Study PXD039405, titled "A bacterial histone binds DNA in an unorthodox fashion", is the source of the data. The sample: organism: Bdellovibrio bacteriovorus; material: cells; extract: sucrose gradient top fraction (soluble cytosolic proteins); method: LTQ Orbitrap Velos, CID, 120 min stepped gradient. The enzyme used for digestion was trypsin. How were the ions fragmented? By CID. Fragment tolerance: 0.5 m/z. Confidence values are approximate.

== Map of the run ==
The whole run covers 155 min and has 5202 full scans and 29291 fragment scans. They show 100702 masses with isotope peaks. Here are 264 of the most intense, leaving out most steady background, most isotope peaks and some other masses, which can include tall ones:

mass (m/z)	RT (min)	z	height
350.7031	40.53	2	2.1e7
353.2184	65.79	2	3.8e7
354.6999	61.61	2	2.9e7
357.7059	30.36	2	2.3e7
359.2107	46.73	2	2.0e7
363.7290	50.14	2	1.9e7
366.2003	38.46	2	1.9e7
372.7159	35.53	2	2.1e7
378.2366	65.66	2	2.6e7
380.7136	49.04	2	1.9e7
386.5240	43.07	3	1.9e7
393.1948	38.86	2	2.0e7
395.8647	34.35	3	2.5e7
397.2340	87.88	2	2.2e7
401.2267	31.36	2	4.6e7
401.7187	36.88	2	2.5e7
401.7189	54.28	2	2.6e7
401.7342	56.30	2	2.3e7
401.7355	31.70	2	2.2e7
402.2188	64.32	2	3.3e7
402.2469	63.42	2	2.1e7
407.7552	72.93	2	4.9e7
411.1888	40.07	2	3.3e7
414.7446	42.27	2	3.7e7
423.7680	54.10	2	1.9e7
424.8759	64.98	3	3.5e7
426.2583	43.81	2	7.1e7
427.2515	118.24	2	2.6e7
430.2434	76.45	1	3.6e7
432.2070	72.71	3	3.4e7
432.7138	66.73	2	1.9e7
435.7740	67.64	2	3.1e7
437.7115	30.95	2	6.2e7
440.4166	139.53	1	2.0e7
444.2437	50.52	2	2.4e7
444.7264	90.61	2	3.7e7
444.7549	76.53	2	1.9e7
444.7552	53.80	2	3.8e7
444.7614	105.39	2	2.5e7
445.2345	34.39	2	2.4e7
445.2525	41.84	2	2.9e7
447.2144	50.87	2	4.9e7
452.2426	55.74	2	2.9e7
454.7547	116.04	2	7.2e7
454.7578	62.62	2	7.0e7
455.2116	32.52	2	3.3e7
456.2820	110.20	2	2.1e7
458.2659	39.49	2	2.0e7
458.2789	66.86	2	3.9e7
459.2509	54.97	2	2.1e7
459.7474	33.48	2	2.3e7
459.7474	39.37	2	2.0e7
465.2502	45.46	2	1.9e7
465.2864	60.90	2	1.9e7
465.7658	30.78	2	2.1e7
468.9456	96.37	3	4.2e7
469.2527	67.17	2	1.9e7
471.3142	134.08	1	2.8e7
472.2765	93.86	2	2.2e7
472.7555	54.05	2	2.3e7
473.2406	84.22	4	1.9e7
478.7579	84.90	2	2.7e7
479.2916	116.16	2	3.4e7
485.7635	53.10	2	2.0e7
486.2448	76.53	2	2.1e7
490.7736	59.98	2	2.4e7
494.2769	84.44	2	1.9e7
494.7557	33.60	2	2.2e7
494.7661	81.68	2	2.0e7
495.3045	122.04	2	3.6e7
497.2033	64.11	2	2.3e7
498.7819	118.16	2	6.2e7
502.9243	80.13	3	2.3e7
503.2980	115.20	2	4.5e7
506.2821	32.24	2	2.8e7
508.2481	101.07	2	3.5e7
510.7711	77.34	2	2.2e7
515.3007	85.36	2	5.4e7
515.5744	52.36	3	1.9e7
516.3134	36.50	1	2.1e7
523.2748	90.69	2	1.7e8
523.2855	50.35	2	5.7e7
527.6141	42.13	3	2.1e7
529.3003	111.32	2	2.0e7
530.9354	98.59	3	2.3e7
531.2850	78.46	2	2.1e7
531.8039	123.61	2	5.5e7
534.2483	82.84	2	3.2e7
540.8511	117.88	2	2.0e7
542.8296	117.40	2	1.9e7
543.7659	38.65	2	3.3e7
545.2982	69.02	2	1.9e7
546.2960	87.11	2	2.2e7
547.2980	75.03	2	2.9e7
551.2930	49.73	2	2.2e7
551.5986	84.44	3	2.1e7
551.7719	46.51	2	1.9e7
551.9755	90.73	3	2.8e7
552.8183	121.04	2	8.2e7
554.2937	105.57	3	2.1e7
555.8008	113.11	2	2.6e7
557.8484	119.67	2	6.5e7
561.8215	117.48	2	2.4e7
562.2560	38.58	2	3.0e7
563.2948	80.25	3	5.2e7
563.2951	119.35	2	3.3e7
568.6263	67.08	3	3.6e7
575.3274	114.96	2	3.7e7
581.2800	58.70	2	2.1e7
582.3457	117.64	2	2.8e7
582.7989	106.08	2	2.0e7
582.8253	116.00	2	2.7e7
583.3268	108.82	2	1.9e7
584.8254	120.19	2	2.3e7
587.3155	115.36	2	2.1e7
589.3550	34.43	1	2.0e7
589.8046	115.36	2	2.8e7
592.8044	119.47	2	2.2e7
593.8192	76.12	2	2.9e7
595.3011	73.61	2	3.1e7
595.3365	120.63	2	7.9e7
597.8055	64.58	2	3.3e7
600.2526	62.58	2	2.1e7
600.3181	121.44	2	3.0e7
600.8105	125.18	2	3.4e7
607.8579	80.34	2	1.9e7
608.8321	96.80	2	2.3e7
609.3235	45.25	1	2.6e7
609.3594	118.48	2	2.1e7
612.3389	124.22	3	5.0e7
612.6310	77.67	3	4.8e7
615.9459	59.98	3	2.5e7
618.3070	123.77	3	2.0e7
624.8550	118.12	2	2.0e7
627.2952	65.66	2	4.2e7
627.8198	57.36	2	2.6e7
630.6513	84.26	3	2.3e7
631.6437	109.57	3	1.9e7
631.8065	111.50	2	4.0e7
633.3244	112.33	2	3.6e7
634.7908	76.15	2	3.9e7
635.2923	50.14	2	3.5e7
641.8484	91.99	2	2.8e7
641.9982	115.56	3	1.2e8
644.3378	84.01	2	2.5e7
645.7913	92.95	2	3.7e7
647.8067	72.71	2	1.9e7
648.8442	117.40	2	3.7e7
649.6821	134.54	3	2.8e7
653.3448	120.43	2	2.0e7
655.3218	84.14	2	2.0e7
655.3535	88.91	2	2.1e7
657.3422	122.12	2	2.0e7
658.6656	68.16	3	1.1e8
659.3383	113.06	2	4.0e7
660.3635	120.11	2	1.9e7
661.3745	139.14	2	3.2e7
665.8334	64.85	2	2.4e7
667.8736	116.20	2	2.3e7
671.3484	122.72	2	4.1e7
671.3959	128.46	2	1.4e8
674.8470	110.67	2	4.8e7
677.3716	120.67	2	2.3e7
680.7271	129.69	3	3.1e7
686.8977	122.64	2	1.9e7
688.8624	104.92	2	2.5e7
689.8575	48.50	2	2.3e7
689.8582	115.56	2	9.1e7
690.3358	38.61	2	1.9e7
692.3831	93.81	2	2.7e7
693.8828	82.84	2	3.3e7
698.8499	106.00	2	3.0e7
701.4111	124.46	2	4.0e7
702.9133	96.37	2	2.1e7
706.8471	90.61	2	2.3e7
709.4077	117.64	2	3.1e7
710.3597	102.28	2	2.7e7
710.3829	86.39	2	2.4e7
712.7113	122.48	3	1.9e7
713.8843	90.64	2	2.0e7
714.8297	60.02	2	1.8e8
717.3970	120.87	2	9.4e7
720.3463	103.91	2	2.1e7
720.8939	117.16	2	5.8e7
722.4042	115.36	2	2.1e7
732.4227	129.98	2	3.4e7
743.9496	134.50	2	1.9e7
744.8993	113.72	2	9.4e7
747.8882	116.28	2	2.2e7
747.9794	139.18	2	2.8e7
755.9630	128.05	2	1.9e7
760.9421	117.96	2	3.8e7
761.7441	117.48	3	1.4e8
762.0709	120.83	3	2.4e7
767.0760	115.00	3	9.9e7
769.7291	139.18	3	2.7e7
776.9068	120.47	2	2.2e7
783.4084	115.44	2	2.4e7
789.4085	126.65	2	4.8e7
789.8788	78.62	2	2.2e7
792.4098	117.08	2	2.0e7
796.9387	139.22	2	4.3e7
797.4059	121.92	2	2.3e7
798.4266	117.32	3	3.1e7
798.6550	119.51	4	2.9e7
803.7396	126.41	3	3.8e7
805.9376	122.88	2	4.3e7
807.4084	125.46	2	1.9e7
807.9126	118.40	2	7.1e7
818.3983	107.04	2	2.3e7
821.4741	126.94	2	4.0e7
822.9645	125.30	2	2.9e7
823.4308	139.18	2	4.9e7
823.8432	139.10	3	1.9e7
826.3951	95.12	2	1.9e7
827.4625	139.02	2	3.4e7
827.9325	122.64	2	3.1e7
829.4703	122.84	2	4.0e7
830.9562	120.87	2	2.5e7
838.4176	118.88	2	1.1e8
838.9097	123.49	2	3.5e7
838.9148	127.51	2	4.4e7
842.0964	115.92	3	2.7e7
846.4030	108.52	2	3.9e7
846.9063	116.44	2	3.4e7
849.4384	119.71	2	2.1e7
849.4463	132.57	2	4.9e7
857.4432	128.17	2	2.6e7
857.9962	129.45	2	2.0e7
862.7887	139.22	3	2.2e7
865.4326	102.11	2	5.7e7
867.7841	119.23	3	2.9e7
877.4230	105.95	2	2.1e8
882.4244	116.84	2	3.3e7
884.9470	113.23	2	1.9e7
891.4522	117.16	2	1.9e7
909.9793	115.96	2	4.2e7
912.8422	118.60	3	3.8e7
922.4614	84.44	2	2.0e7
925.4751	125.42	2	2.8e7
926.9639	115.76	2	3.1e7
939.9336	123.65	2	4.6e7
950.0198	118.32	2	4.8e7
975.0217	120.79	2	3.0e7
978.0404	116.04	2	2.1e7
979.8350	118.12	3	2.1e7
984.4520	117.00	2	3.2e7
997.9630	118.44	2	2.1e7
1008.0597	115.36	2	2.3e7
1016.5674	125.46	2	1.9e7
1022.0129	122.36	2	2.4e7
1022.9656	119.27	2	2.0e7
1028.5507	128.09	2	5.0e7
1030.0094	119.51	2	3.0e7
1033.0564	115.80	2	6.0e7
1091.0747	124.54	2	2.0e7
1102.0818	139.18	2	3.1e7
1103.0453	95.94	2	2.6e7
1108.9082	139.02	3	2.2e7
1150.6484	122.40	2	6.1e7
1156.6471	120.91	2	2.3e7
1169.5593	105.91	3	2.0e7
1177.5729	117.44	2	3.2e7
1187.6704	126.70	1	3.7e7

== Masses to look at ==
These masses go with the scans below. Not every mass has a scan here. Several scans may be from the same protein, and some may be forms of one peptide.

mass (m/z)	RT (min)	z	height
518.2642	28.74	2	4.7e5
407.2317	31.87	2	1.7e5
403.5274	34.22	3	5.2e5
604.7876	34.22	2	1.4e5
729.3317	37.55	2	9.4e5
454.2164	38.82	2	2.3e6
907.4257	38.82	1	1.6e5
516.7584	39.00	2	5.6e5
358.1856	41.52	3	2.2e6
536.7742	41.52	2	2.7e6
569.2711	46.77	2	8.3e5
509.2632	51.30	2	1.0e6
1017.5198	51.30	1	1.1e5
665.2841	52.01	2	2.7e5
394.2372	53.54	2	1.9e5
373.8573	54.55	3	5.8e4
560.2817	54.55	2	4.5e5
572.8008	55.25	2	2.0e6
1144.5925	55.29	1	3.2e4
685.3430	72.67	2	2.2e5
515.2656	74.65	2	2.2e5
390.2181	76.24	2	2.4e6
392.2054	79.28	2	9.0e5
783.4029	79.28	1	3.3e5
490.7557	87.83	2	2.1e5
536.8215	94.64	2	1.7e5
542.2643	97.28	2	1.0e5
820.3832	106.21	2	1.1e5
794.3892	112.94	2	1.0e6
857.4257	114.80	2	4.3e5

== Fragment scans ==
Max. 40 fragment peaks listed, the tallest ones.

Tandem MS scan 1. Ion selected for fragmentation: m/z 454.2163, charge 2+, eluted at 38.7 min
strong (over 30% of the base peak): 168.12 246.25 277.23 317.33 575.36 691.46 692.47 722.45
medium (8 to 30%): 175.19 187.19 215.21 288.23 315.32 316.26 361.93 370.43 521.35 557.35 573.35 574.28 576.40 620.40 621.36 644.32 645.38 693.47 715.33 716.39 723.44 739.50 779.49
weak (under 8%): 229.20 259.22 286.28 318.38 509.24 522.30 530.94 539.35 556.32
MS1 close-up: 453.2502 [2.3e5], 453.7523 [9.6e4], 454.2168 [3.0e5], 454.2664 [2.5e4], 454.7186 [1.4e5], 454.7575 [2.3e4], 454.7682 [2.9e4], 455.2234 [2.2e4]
Ion assignments: y1 = 175.19 | y2 = 246.25 | y3 = 317.33 | y5 = 575.36 | y5^2+ = 288.23 | y6 = 722.45 | y6^2+ = 361.93 | y7 = 779.49 | y2-NH3 = 229.20 | y5-H2O = 557.35 | b2-H2O = 168.12 | b3-H2O = 315.32 | b3-NH3 = 316.26 | b5-H2O = 573.35 | b5-NH3 = 574.28 | b6-H2O = 644.32 | b6-NH3 = 645.38 | b7-H2O = 715.33 | y5 iso1 = 576.40 | y6 iso1 = 723.44
Sequence: QGFEEAAR
Probability: 99%
Other candidates: none
Source protein: Uncharacterized protein (Bd2030, Q6MLI0)

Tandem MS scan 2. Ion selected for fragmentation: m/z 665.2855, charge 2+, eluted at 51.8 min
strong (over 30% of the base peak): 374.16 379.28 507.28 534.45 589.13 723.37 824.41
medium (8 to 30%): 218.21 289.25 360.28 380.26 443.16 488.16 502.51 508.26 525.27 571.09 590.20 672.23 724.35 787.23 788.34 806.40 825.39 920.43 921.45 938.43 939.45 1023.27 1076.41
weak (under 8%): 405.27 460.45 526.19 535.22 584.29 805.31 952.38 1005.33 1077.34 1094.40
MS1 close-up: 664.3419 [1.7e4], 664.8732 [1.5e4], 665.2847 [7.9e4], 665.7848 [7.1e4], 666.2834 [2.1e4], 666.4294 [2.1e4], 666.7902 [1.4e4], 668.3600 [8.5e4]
Ion assignments: y2 = 218.21 | y3 = 289.25 | y4 = 360.28 | y5 = 507.28 | y7 = 723.37 | y8 = 824.41 | y9 = 938.43 | y8-H2O = 806.40 | y9-H2O = 920.43 | y9-NH3 = 921.45 | y10-H2O^2+ = 534.45 | b3-H2O = 374.16 | b4-H2O = 488.16 | b5-H2O = 589.13 | b7-H2O = 805.31 | b8-H2O = 952.38 | b10-H2O = 1094.40 | y5 iso1 = 508.26 | y7 iso1 = 724.35 | y8 iso1 = 825.39 | y9 iso1 = 939.45
Sequence: EDM[Oxidation]NTTDFAAAK
Probability: 99%
Other candidates: none
Source protein: Uncharacterized protein (Bd2030, Q6MLI0)

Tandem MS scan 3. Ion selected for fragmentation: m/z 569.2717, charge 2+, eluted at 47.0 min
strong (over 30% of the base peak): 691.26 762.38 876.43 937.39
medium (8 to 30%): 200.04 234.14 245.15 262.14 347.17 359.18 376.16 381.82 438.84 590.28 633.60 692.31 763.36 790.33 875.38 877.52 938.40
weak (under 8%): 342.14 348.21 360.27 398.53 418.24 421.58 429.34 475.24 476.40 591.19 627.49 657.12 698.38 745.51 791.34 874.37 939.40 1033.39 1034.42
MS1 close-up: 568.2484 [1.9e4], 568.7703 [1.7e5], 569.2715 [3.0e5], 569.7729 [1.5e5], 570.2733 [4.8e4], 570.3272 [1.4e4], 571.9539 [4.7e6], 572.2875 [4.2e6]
Ion assignments: y4 = 475.24 | y5 = 590.28 | y6 = 691.26 | y7 = 790.33 | y8 = 937.39 | b2 = 200.04 | b3 = 347.17 | y3-H2O = 342.14 | a4 = 418.24 | y5 iso1 = 591.19 | y6 iso1 = 692.31 | y7 iso1 = 791.34 | y8 iso1 = 938.40
Sequence: AQFVTDDQGR via the M+1 peak
Probability: 85%
Other candidates: none
Source protein: Uncharacterized protein (Bd1240, Q6MNK8)

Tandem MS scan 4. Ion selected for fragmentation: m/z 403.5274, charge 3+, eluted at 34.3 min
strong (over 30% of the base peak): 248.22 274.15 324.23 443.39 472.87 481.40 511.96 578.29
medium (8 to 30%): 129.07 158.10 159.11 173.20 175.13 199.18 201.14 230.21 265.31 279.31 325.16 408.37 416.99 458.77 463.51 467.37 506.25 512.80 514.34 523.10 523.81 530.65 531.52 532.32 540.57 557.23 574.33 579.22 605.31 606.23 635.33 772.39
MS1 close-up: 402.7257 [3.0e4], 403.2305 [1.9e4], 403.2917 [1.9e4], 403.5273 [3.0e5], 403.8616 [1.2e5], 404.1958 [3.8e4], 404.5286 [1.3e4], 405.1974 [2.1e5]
Ion assignments: y2 = 248.22 | y4 = 506.25 | y5 = 635.33 | y6 = 772.39 | y7^2+ = 443.39 | y8^2+ = 511.96 | b2 = 324.23 | b4 = 574.33 | b6^2+ = 416.99 | b7^2+ = 481.40 | y1-H2O = 129.07 | y2-H2O = 230.21 | W immonium = 159.11
Sequence: WHIHEEETK
Probability: 99%
Other candidates: none
Source protein: Ribosomal protein L11 methyltransferase (prmA, Q6MI97)

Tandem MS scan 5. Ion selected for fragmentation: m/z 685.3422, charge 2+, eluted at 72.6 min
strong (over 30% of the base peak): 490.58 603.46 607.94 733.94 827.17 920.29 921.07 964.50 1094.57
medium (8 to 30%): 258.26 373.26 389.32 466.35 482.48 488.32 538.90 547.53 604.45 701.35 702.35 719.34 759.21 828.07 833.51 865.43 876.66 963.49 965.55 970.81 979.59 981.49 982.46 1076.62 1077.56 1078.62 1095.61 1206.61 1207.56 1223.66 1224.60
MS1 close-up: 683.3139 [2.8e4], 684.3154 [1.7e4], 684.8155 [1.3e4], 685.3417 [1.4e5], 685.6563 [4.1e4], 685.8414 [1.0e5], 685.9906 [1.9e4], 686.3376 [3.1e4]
Ion assignments: y3 = 389.32 | y4 = 488.32 | y8 = 979.59 | y8^2+ = 490.58 | y9 = 1094.57 | b6 = 719.34 | b8 = 981.49 | b10 = 1223.66 | y10-NH3 = 1224.60 | b3-H2O = 373.26 | b6-H2O = 701.35 | b6-NH3 = 702.35 | b7-NH3 = 865.43 | b8-H2O = 963.49 | b8-NH3 = 964.50 | b10-NH3 = 1206.61 | b2-H2O or y2-H2O = 258.26 | y9-H2O^2+ or b9-H2O^2+ = 538.90 | y9-H2O or b9-H2O = 1076.62 | b9-NH3 or y9-NH3 = 1077.56 | b8-NH3 iso1 = 965.55 | b8 iso1 = 982.46 | y9 iso1 = 1095.61 | b10-NH3 iso1 = 1207.56
Sequence: QFDGRDYVLEK
Probability: 99%
Other candidates: none
Source protein: 3-oxoacid CoA-transferase subunit A (Bd2096, Q6MLB8)

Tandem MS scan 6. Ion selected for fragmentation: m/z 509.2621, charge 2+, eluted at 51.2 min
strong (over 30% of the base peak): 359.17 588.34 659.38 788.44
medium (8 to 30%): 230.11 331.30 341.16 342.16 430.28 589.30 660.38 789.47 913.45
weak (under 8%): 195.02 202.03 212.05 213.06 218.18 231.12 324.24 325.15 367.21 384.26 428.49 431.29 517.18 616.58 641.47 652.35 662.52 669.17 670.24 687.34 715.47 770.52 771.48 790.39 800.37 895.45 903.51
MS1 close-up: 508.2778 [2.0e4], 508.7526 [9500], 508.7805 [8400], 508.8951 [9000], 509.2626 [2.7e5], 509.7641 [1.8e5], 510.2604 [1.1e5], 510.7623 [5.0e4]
Ion assignments: y2 = 218.18 | y3 = 331.30 | y6 = 588.34 | y7 = 659.38 | y8 = 788.44 | y9 = 903.51 | b2 = 230.11 | b3 = 359.17 | b5 = 517.18 | b7 = 687.34 | b8 = 800.37 | y7-H2O = 641.47 | y8-H2O = 770.52 | b2-H2O = 212.05 | b2-NH3 = 213.06 | b3-H2O = 341.16 | b7-NH3 = 670.24 | a2 = 202.03 | b4 or y4 = 430.28 | y6 iso1 = 589.30 | y7 iso1 = 660.38 | y8 iso1 = 789.47
Sequence: NDEASAVLAK
Probability: 99%
Other candidates: none
Source protein: Uncharacterized protein (Bd2030, Q6MLI0)

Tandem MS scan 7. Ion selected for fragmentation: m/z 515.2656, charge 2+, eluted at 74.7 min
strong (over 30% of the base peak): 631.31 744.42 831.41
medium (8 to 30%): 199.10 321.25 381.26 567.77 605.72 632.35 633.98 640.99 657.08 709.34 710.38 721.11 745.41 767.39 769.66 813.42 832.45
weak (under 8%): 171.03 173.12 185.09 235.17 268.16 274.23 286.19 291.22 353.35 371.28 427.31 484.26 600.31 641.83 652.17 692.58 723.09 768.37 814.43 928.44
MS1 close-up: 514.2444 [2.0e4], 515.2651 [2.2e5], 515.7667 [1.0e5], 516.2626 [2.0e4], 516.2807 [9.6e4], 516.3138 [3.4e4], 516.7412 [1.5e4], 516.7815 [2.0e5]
Ion assignments: y3 = 321.25 | y4 = 484.26 | y5 = 631.31 | y6 = 744.42 | y7 = 831.41 | y8 = 928.44 | b2 = 199.10 | b3 = 286.19 | b6 = 709.34 | y7-H2O = 813.42 | b3-H2O = 268.16 | b4-H2O = 381.26 | a2 = 171.03 | a4 = 371.28 | y5 iso1 = 632.35 | y6 iso1 = 745.41 | y7 iso1 = 832.45
Sequence: TPSIFYSSK
Probability: 99%
Other candidates: none
Source protein: Organic solvent tolerance-like N-terminal domain-containing protein (Bd0840, Q6MPL1)

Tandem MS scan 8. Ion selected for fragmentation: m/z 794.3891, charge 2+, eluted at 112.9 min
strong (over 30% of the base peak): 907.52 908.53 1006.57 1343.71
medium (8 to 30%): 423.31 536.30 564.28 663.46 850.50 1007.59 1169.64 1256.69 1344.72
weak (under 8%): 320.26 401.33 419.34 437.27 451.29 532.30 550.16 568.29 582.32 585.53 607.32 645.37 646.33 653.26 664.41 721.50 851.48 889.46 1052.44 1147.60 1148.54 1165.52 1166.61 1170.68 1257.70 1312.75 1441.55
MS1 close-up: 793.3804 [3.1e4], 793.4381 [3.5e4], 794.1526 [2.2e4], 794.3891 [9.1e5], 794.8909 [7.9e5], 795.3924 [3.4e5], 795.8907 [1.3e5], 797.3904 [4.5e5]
Ion assignments: y3 = 423.31 | y4 = 536.30 | y5 = 607.32 | y6 = 721.50 | y7 = 850.50 | y8 = 907.52 | y9 = 1006.57 | y10 = 1169.64 | y10^2+ = 585.53 | y11 = 1256.69 | y12 = 1343.71 | b4 = 419.34 | b5 = 582.32 | b10 = 1052.44 | b11 = 1165.52 | b12 = 1312.75 | y8-H2O = 889.46 | b4-H2O = 401.33 | b5-H2O = 564.28 | b11-H2O = 1147.60 | b11-NH3 = 1148.54 | a6 = 653.26 | b6-H2O or y12-H2O^2+ = 663.46 | y7 iso1 = 851.48 | y8 iso1 = 908.53 | y9 iso1 = 1007.59 | b11 iso1 = 1166.61 | y10 iso1 = 1170.68 | y11 iso1 = 1257.70 | y12 iso1 = 1344.72
Sequence: MISSYVGENALFEK
Probability: 99%
Other candidates: none
Source protein: 3-oxoacid CoA-transferase subunit A (Bd2096, Q6MLB8)

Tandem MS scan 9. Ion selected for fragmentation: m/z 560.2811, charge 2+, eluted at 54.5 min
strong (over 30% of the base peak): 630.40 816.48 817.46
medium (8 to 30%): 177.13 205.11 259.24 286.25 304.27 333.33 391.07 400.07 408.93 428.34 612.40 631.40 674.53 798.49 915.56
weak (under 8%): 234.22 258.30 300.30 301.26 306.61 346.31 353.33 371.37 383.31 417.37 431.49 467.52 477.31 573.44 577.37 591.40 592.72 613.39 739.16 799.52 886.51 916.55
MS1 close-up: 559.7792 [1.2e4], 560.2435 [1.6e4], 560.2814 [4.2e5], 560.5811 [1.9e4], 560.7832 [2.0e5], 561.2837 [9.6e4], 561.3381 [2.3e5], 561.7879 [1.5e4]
Ion assignments: y2 = 234.22 | y3 = 371.37 | y4 = 428.34 | y6 = 630.40 | y7 = 816.48 | y7^2+ = 408.93 | y8 = 915.56 | b2 = 205.11 | b3 = 304.27 | b5 = 591.40 | b8 = 886.51 | y3-H2O = 353.33 | y6-H2O = 612.40 | y7-H2O = 798.49 | b3-H2O = 286.25 | b5-H2O = 573.44 | b6-H2O = 674.53 | a2 = 177.13 | y6 iso1 = 631.40 | y7 iso1 = 817.46 | y8 iso1 = 916.55
Sequence: GFVWTTGHSK
Probability: 99%
Other candidates: none
Source protein: Uncharacterized protein (Bd2030, Q6MLI0)

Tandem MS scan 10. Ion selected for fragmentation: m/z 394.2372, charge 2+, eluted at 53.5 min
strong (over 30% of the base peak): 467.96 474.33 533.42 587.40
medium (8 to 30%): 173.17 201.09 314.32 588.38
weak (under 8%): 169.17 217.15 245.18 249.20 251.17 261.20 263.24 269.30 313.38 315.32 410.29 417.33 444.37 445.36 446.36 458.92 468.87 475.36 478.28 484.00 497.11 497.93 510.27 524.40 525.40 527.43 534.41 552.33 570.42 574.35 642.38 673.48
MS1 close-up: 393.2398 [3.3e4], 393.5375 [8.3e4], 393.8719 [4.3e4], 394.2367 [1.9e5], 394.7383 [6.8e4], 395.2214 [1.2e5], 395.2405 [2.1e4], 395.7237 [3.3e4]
Ion assignments: y2 = 261.20 | y4 = 417.33 | y5 = 474.33 | y6 = 587.40 | b2 = 201.09 | b3 = 314.32 | y6-NH3 = 570.42 | a2 = 173.17 | y5 iso1 = 475.36 | y6 iso1 = 588.38
Sequence: SLLGGVNK
Probability: 98%
Other candidates: none
Source protein: Alpha-beta hydrolase superfamily protein (Bd0201, Q6MR93)

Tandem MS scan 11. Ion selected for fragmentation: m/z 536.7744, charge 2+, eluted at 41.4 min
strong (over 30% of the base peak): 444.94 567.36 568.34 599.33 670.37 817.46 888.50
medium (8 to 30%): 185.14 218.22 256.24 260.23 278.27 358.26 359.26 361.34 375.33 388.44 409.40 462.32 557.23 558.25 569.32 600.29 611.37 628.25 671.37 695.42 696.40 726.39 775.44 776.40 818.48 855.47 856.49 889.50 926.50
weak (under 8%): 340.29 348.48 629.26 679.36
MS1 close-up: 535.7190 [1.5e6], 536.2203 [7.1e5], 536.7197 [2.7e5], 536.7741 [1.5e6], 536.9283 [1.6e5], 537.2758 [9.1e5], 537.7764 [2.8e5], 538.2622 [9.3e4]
Ion assignments: y2 = 218.22 | y4 = 462.32 | y5 = 599.33 | y6 = 670.37 | y7 = 817.46 | y7^2+ = 409.40 | y8 = 888.50 | y8^2+ = 444.94 | b2 = 185.14 | b3 = 256.24 | b6 = 611.37 | b7 = 726.39 | b8 = 855.47 | b9 = 926.50 | a4 = 375.33 | y5 iso1 = 600.29 | y6 iso1 = 671.37 | y7 iso1 = 818.48 | b8 iso1 = 856.49 | y8 iso1 = 889.50
Sequence: ALAFAHDEAK
Probability: 99%
Other candidates: none
Source protein: Uncharacterized protein (Bd2030, Q6MLI0)

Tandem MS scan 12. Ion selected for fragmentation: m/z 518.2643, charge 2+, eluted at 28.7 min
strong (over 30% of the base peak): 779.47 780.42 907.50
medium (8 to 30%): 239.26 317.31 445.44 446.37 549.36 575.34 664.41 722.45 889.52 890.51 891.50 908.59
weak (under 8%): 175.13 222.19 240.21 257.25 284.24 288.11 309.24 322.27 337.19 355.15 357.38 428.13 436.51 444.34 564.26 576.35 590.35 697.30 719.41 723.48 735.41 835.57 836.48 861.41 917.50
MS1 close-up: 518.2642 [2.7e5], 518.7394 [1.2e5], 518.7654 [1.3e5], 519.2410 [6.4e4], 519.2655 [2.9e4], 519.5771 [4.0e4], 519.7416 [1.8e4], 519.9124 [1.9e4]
Compared with scan 1, the neutral mass is about 128.10 Da heavier. Shared peaks include that scan's y1, y3, y5, y6 and y7.
Ion assignments: y1 = 175.13 | y3 = 317.31 | y4 = 446.37 | y5 = 575.34 | y6 = 722.45 | y7 = 779.47 | y8 = 907.50 | b2 = 257.25 | b5 = 590.35 | b6 = 719.41 | b8 = 861.41 | y8-H2O = 889.52 | y8-NH3 = 890.51 | y8-H2O^2+ = 445.44 | b2-H2O = 239.26 | b4-NH3 = 444.34 | y5 iso1 = 576.35 | y6 iso1 = 723.48 | y7 iso1 = 780.42 | y8-NH3 iso1 = 891.50 | y8 iso1 = 908.59
Sequence: KQGFEEAAR
Probability: 99%
Other candidates: none
Source protein: Uncharacterized protein (Bd2030, Q6MLI0)

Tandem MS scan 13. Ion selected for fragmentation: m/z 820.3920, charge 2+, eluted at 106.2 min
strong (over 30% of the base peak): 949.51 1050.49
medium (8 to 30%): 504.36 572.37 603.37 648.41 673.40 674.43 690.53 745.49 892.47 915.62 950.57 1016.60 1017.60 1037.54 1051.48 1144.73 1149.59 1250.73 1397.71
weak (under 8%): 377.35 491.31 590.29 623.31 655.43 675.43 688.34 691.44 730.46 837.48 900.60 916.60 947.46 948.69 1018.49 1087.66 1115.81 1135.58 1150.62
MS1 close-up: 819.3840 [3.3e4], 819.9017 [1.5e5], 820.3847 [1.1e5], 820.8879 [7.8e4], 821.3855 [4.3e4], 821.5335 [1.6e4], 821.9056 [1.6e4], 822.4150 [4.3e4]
Ion assignments: y3 = 377.35 | y6 = 648.41 | y8 = 892.47 | y9 = 949.51 | y10 = 1050.49 | y11 = 1149.59 | y12 = 1250.73 | y13 = 1397.71 | b4 = 491.31 | b5 = 590.29 | b6 = 691.44 | b11 = 1150.62 | y13-H2O^2+ = 690.53 | b5-H2O = 572.37 | b6-H2O = 673.40 | b6-NH3 = 674.43 | b7-H2O = 730.46 | b6-NH3 iso1 = 675.43 | y9 iso1 = 950.57 | y10 iso1 = 1051.48
Sequence: LEFTVTGDEGTIDDK
Probability: 99%
Other candidates: none
Source protein: Organic solvent tolerance-like N-terminal domain-containing protein (Bd0840, Q6MPL1)

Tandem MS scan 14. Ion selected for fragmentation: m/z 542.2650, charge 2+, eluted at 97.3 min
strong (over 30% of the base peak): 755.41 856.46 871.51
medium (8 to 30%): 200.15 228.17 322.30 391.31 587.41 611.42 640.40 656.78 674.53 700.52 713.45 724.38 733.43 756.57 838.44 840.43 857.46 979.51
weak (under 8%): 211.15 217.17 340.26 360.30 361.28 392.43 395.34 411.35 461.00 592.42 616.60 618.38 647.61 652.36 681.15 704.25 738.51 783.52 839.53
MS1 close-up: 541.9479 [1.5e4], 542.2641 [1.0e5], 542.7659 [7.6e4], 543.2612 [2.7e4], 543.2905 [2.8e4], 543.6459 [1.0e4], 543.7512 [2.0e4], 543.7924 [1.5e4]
Ion assignments: y2 = 322.30 | y5 = 640.40 | y6 = 755.41 | y7 = 856.46 | b2 = 228.17 | y6-NH3 = 738.51 | y7-H2O = 838.44 | b2-NH3 = 211.15 | a2 = 200.15 | y6 iso1 = 756.57 | y7-H2O iso1 = 839.53 | y7 iso1 = 857.46
Sequence: NLTDNGFFR
Probability: 99%
Other candidates: none
Source protein: Putative ATP-dependent RNA helicase (rhlE, Q6MQX8)

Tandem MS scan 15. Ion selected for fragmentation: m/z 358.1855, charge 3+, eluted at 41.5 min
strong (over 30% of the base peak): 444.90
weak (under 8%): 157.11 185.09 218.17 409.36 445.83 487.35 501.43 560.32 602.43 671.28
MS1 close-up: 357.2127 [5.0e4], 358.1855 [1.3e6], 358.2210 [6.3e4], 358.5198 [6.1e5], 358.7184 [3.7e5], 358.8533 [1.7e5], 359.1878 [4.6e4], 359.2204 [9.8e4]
The same neutral mass as scan 11, in a different charge state and at about the same time. Recurring here: that scan's b2, y2, y7^2+ and y8^2+.
Ion assignments: y2 = 218.17 | y7^2+ = 409.36 | y8^2+ = 444.90 | y9^2+ = 501.43 | b2 = 185.09 | a2 = 157.11
Sequence: ALAFAHDEAK
Probability: 90%
Other candidates: none
Source protein: Uncharacterized protein (Bd2030, Q6MLI0)

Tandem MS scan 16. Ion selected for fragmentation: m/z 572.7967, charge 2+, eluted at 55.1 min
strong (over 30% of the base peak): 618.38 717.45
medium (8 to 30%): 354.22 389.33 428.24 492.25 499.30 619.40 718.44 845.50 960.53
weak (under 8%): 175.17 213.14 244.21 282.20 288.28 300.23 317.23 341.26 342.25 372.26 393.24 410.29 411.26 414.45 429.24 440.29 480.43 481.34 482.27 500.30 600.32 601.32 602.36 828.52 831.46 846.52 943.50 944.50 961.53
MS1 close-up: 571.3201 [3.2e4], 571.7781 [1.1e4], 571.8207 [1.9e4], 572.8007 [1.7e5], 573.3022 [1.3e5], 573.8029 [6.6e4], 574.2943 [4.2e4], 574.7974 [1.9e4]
Ion assignments: y1 = 175.17 | y2 = 288.28 | y3 = 389.33 | y5 = 618.38 | y6 = 717.45 | y7 = 845.50 | y8 = 960.53 | b3 = 300.23 | b4 = 428.24 | y3-NH3 = 372.26 | y7-NH3 = 828.52 | y8-NH3 = 943.50 | b3-H2O = 282.20 | b4-H2O = 410.29 | b4-NH3 = 411.26 | y4-H2O or a5 = 499.30 | b4 iso1 = 429.24 | y5 iso1 = 619.40 | y6 iso1 = 718.44 | y7 iso1 = 846.52 | y8 iso1 = 961.53
Sequence: SPDQVTQTLR
Probability: 90%
Other candidates: none
Source protein: Uncharacterized protein (Bd2030, Q6MLI0)

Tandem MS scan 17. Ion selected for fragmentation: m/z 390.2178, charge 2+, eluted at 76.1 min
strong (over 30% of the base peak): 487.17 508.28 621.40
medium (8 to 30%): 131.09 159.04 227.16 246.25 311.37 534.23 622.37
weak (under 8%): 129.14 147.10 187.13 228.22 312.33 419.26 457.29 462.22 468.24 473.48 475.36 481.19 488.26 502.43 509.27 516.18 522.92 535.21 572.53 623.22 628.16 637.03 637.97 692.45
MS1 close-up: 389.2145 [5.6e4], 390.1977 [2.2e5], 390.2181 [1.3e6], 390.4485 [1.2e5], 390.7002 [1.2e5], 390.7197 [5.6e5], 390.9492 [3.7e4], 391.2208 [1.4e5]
Ion assignments: y1 = 147.10 | y2 = 246.25 | y4 = 508.28 | y5 = 621.40 | y5^2+ = 311.37 | y6 = 692.45 | b2 = 159.04 | b4 = 419.26 | b5 = 534.23 | b5-H2O = 516.18 | a2 = 131.09 | y4 iso1 = 509.27 | b5 iso1 = 535.21 | y5 iso1 = 622.37
Sequence: SALFDVK
Probability: 99%
Other candidates: none
Source protein: 3-oxoacid CoA-transferase subunit A (Bd2096, Q6MLB8)

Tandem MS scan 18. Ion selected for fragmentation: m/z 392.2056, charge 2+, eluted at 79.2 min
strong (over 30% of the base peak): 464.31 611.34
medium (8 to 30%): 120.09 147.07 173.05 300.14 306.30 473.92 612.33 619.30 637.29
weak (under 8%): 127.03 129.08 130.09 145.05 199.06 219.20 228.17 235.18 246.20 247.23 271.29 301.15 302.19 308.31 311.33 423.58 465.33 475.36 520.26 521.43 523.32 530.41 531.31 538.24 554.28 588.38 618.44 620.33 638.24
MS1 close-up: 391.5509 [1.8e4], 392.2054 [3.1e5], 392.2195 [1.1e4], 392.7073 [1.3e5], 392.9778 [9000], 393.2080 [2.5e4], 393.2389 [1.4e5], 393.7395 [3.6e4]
Ion assignments: y1 = 147.07 | y2 = 246.20 | y4 = 464.31 | y5 = 611.34 | y5^2+ = 306.30 | b2 = 173.05 | b5 = 538.24 | b6 = 637.29 | y1-H2O = 129.08 | y1-NH3 = 130.09 | b3-H2O = 302.19 | b5-H2O = 520.26 | b6-H2O = 619.30 | a2 = 145.05 | F immonium = 120.09 | y4 iso1 = 465.33 | y5 iso1 = 612.33 | b6-H2O iso1 = 620.33 | b6 iso1 = 638.24
Sequence: GDFAFVK
Probability: 95%
Other candidates: none
Source protein: 3-oxoacid CoA-transferase subunit A (Bd2096, Q6MLB8)

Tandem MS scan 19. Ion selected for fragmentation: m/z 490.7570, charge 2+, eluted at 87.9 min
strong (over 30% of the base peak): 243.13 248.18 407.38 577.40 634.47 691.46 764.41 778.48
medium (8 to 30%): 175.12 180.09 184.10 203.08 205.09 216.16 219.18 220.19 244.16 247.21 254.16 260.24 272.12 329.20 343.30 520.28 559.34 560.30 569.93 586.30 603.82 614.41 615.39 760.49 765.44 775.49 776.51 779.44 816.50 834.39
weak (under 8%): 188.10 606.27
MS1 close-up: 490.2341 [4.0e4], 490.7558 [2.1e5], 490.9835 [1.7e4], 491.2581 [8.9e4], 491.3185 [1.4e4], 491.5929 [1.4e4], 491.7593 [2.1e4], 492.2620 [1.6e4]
Ion assignments: y2 = 260.24 | y3 = 407.38 | y4 = 520.28 | y5 = 577.40 | y6 = 634.47 | y7 = 691.46 | y8 = 778.48 | b2 = 203.08 | b9 = 834.39 | y8-H2O = 760.49 | b3-H2O = 272.12 | b4-H2O = 329.20 | b9-H2O = 816.50 | a2 = 175.12 | y8 iso1 = 779.44
Sequence: DSSGGGLFLK
Probability: 99%
Other candidates: none
Source protein: Organic solvent tolerance-like N-terminal domain-containing protein (Bd0840, Q6MPL1)

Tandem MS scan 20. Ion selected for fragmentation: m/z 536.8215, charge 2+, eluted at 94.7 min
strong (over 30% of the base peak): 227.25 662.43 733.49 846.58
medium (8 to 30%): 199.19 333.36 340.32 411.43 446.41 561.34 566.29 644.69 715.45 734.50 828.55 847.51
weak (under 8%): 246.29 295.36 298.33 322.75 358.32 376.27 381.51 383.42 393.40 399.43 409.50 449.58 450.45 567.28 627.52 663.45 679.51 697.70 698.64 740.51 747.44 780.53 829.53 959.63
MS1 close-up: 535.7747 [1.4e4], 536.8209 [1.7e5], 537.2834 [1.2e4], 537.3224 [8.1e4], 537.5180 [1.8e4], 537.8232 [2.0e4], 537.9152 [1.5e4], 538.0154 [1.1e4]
Ion assignments: y2 = 246.29 | y3 = 333.36 | y4 = 446.41 | y5 = 561.34 | y6 = 662.43 | y7 = 733.49 | y8 = 846.58 | y9 = 959.63 | b2 = 227.25 | b3 = 340.32 | b4 = 411.43 | b6 = 627.52 | b7 = 740.51 | y7-H2O = 715.45 | y7-H2O^2+ = 358.32 | y8-H2O = 828.55 | b4-H2O = 393.40 | a2 = 199.19 | a4 = 383.42 | y6 iso1 = 663.45 | y7 iso1 = 734.50 | y8 iso1 = 847.51
Sequence: ILIATDLSAR
Probability: 99%
Other candidates: none
Source protein: Putative ATP-dependent RNA helicase (rhlE, Q6MQX8)

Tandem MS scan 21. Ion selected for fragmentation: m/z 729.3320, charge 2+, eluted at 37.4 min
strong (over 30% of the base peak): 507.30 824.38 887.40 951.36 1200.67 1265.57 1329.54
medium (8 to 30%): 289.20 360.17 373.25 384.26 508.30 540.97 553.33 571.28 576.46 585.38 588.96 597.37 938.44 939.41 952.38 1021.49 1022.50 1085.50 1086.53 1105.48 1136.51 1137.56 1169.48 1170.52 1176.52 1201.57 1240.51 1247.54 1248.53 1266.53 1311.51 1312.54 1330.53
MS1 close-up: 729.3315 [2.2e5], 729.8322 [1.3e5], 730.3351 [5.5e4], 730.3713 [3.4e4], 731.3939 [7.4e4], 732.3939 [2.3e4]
Relative to scan 2, the neutral mass is about 128.09 Da heavier. Shared peaks include scan 2's y3, y4, y5, y8 and y9.
Ion assignments: y3 = 289.20 | y4 = 360.17 | y5 = 507.30 | y8 = 824.38 | y9 = 938.44 | y10 = 1085.50 | y11 = 1200.67 | y12 = 1329.54 | b3 = 373.25 | b8 = 951.36 | b10 = 1169.48 | b10^2+ = 585.38 | b11 = 1240.51 | b12 = 1311.51 | y5 iso1 = 508.30 | y9 iso1 = 939.41 | b8 iso1 = 952.38 | y10 iso1 = 1086.53 | b10 iso1 = 1170.52 | y11 iso1 = 1201.57 | y12 iso1 = 1330.53
Sequence: KEDM[Oxidation]NTTDFAAAK
Probability: 99%
Other candidates: none
Source protein: Uncharacterized protein (Bd2030, Q6MLI0)

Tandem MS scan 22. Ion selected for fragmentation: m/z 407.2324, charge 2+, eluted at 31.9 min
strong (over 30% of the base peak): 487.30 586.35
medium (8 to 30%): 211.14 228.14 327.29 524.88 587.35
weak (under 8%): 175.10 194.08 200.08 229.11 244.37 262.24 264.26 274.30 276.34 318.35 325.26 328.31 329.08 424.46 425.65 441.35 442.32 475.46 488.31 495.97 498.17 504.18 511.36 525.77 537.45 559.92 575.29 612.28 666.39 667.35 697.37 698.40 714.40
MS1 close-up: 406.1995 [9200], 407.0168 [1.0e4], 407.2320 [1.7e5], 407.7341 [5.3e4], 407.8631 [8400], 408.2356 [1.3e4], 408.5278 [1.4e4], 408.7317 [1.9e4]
Ion assignments: y1 = 175.10 | y4 = 487.30 | y5 = 586.35 | b2 = 228.14 | b3 = 327.29 | b4 = 441.35 | y6-NH3 = 697.37 | b2-NH3 = 211.14 | b4 iso1 = 442.32 | y4 iso1 = 488.31 | y5 iso1 = 587.35 | y6-NH3 iso1 = 698.40
Sequence: VQVNPTR
Probability: 99%
Other candidates: none
Source protein: Fimbrial assembly membrane protein (pilN, Q6MPI9)

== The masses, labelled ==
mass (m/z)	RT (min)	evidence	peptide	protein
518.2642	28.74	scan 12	KQGFEEAAR	Uncharacterized protein (Q6MLI0)
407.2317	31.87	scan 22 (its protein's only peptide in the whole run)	VQVNPTR	pilN (rests on one peptide)
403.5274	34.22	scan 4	WHIHEEETK	prmA
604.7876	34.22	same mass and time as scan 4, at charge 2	WHIHEEETK	prmA
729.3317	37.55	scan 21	KEDM[Oxidation]NTTDFAAAK	Uncharacterized protein (Q6MLI0)
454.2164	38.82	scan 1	QGFEEAAR	Uncharacterized protein (Q6MLI0)
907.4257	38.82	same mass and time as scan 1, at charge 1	QGFEEAAR	Uncharacterized protein (Q6MLI0)
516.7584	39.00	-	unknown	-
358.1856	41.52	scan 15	ALAFAHDEAK	Uncharacterized protein (Q6MLI0)
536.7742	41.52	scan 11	ALAFAHDEAK	Uncharacterized protein (Q6MLI0)
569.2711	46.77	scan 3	AQFVTDDQGR via the M+1 peak	Uncharacterized protein (Q6MNK8)
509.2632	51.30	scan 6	NDEASAVLAK	Uncharacterized protein (Q6MLI0)
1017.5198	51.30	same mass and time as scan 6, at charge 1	NDEASAVLAK	Uncharacterized protein (Q6MLI0)
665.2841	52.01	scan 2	EDM[Oxidation]NTTDFAAAK	Uncharacterized protein (Q6MLI0)
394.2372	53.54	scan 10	SLLGGVNK	Alpha-beta hydrolase superfamily protein (Q6MR93)
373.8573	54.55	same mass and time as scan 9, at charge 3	GFVWTTGHSK	Uncharacterized protein (Q6MLI0)
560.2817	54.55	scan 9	GFVWTTGHSK	Uncharacterized protein (Q6MLI0)
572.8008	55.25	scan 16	SPDQVTQTLR	Uncharacterized protein (Q6MLI0)
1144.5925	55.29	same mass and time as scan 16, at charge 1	SPDQVTQTLR	Uncharacterized protein (Q6MLI0)
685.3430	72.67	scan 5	QFDGRDYVLEK	3-oxoacid CoA-transferase subunit A (Q6MLB8)
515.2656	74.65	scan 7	TPSIFYSSK	Organic solvent tolerance-like N-terminal domain-containing protein (Q6MPL1)
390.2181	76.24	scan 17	SALFDVK	3-oxoacid CoA-transferase subunit A (Q6MLB8)
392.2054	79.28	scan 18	GDFAFVK	3-oxoacid CoA-transferase subunit A (Q6MLB8)
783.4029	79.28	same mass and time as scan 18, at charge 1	GDFAFVK	3-oxoacid CoA-transferase subunit A (Q6MLB8)
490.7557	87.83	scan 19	DSSGGGLFLK	Organic solvent tolerance-like N-terminal domain-containing protein (Q6MPL1)
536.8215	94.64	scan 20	ILIATDLSAR	rhlE
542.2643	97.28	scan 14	NLTDNGFFR	rhlE
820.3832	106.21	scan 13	LEFTVTGDEGTIDDK	Organic solvent tolerance-like N-terminal domain-containing protein (Q6MPL1)
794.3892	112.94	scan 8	MISSYVGENALFEK	3-oxoacid CoA-transferase subunit A (Q6MLB8)
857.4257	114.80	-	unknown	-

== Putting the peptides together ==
- Scans 1, 2, 6, 9, 11, 12, 15, 16 and 21: 8 peptides of Uncharacterized protein (Bd2030, Q6MLI0). These scans cover residues 12-21, 23-32, 77-85, 153-162, 206-215 and 241-253 of its 268 residues.
- Scans 5, 8, 17 and 18: 4 peptides of 3-oxoacid CoA-transferase subunit A (Bd2096, Q6MLB8). These scans cover residues 11-17, 74-87, 136-146 and 150-156 of its 232 residues.
- Scans 7, 13 and 19: 3 peptides of Organic solvent tolerance-like N-terminal domain-containing protein (Bd0840, Q6MPL1). These scans cover residues 118-132, 154-162 and 179-188 of its 341 residues.
- Scans 14 and 20: 2 peptides of Putative ATP-dependent RNA helicase (rhlE, Q6MQX8). These scans cover residues 15-23 and 298-307 of its 412 residues.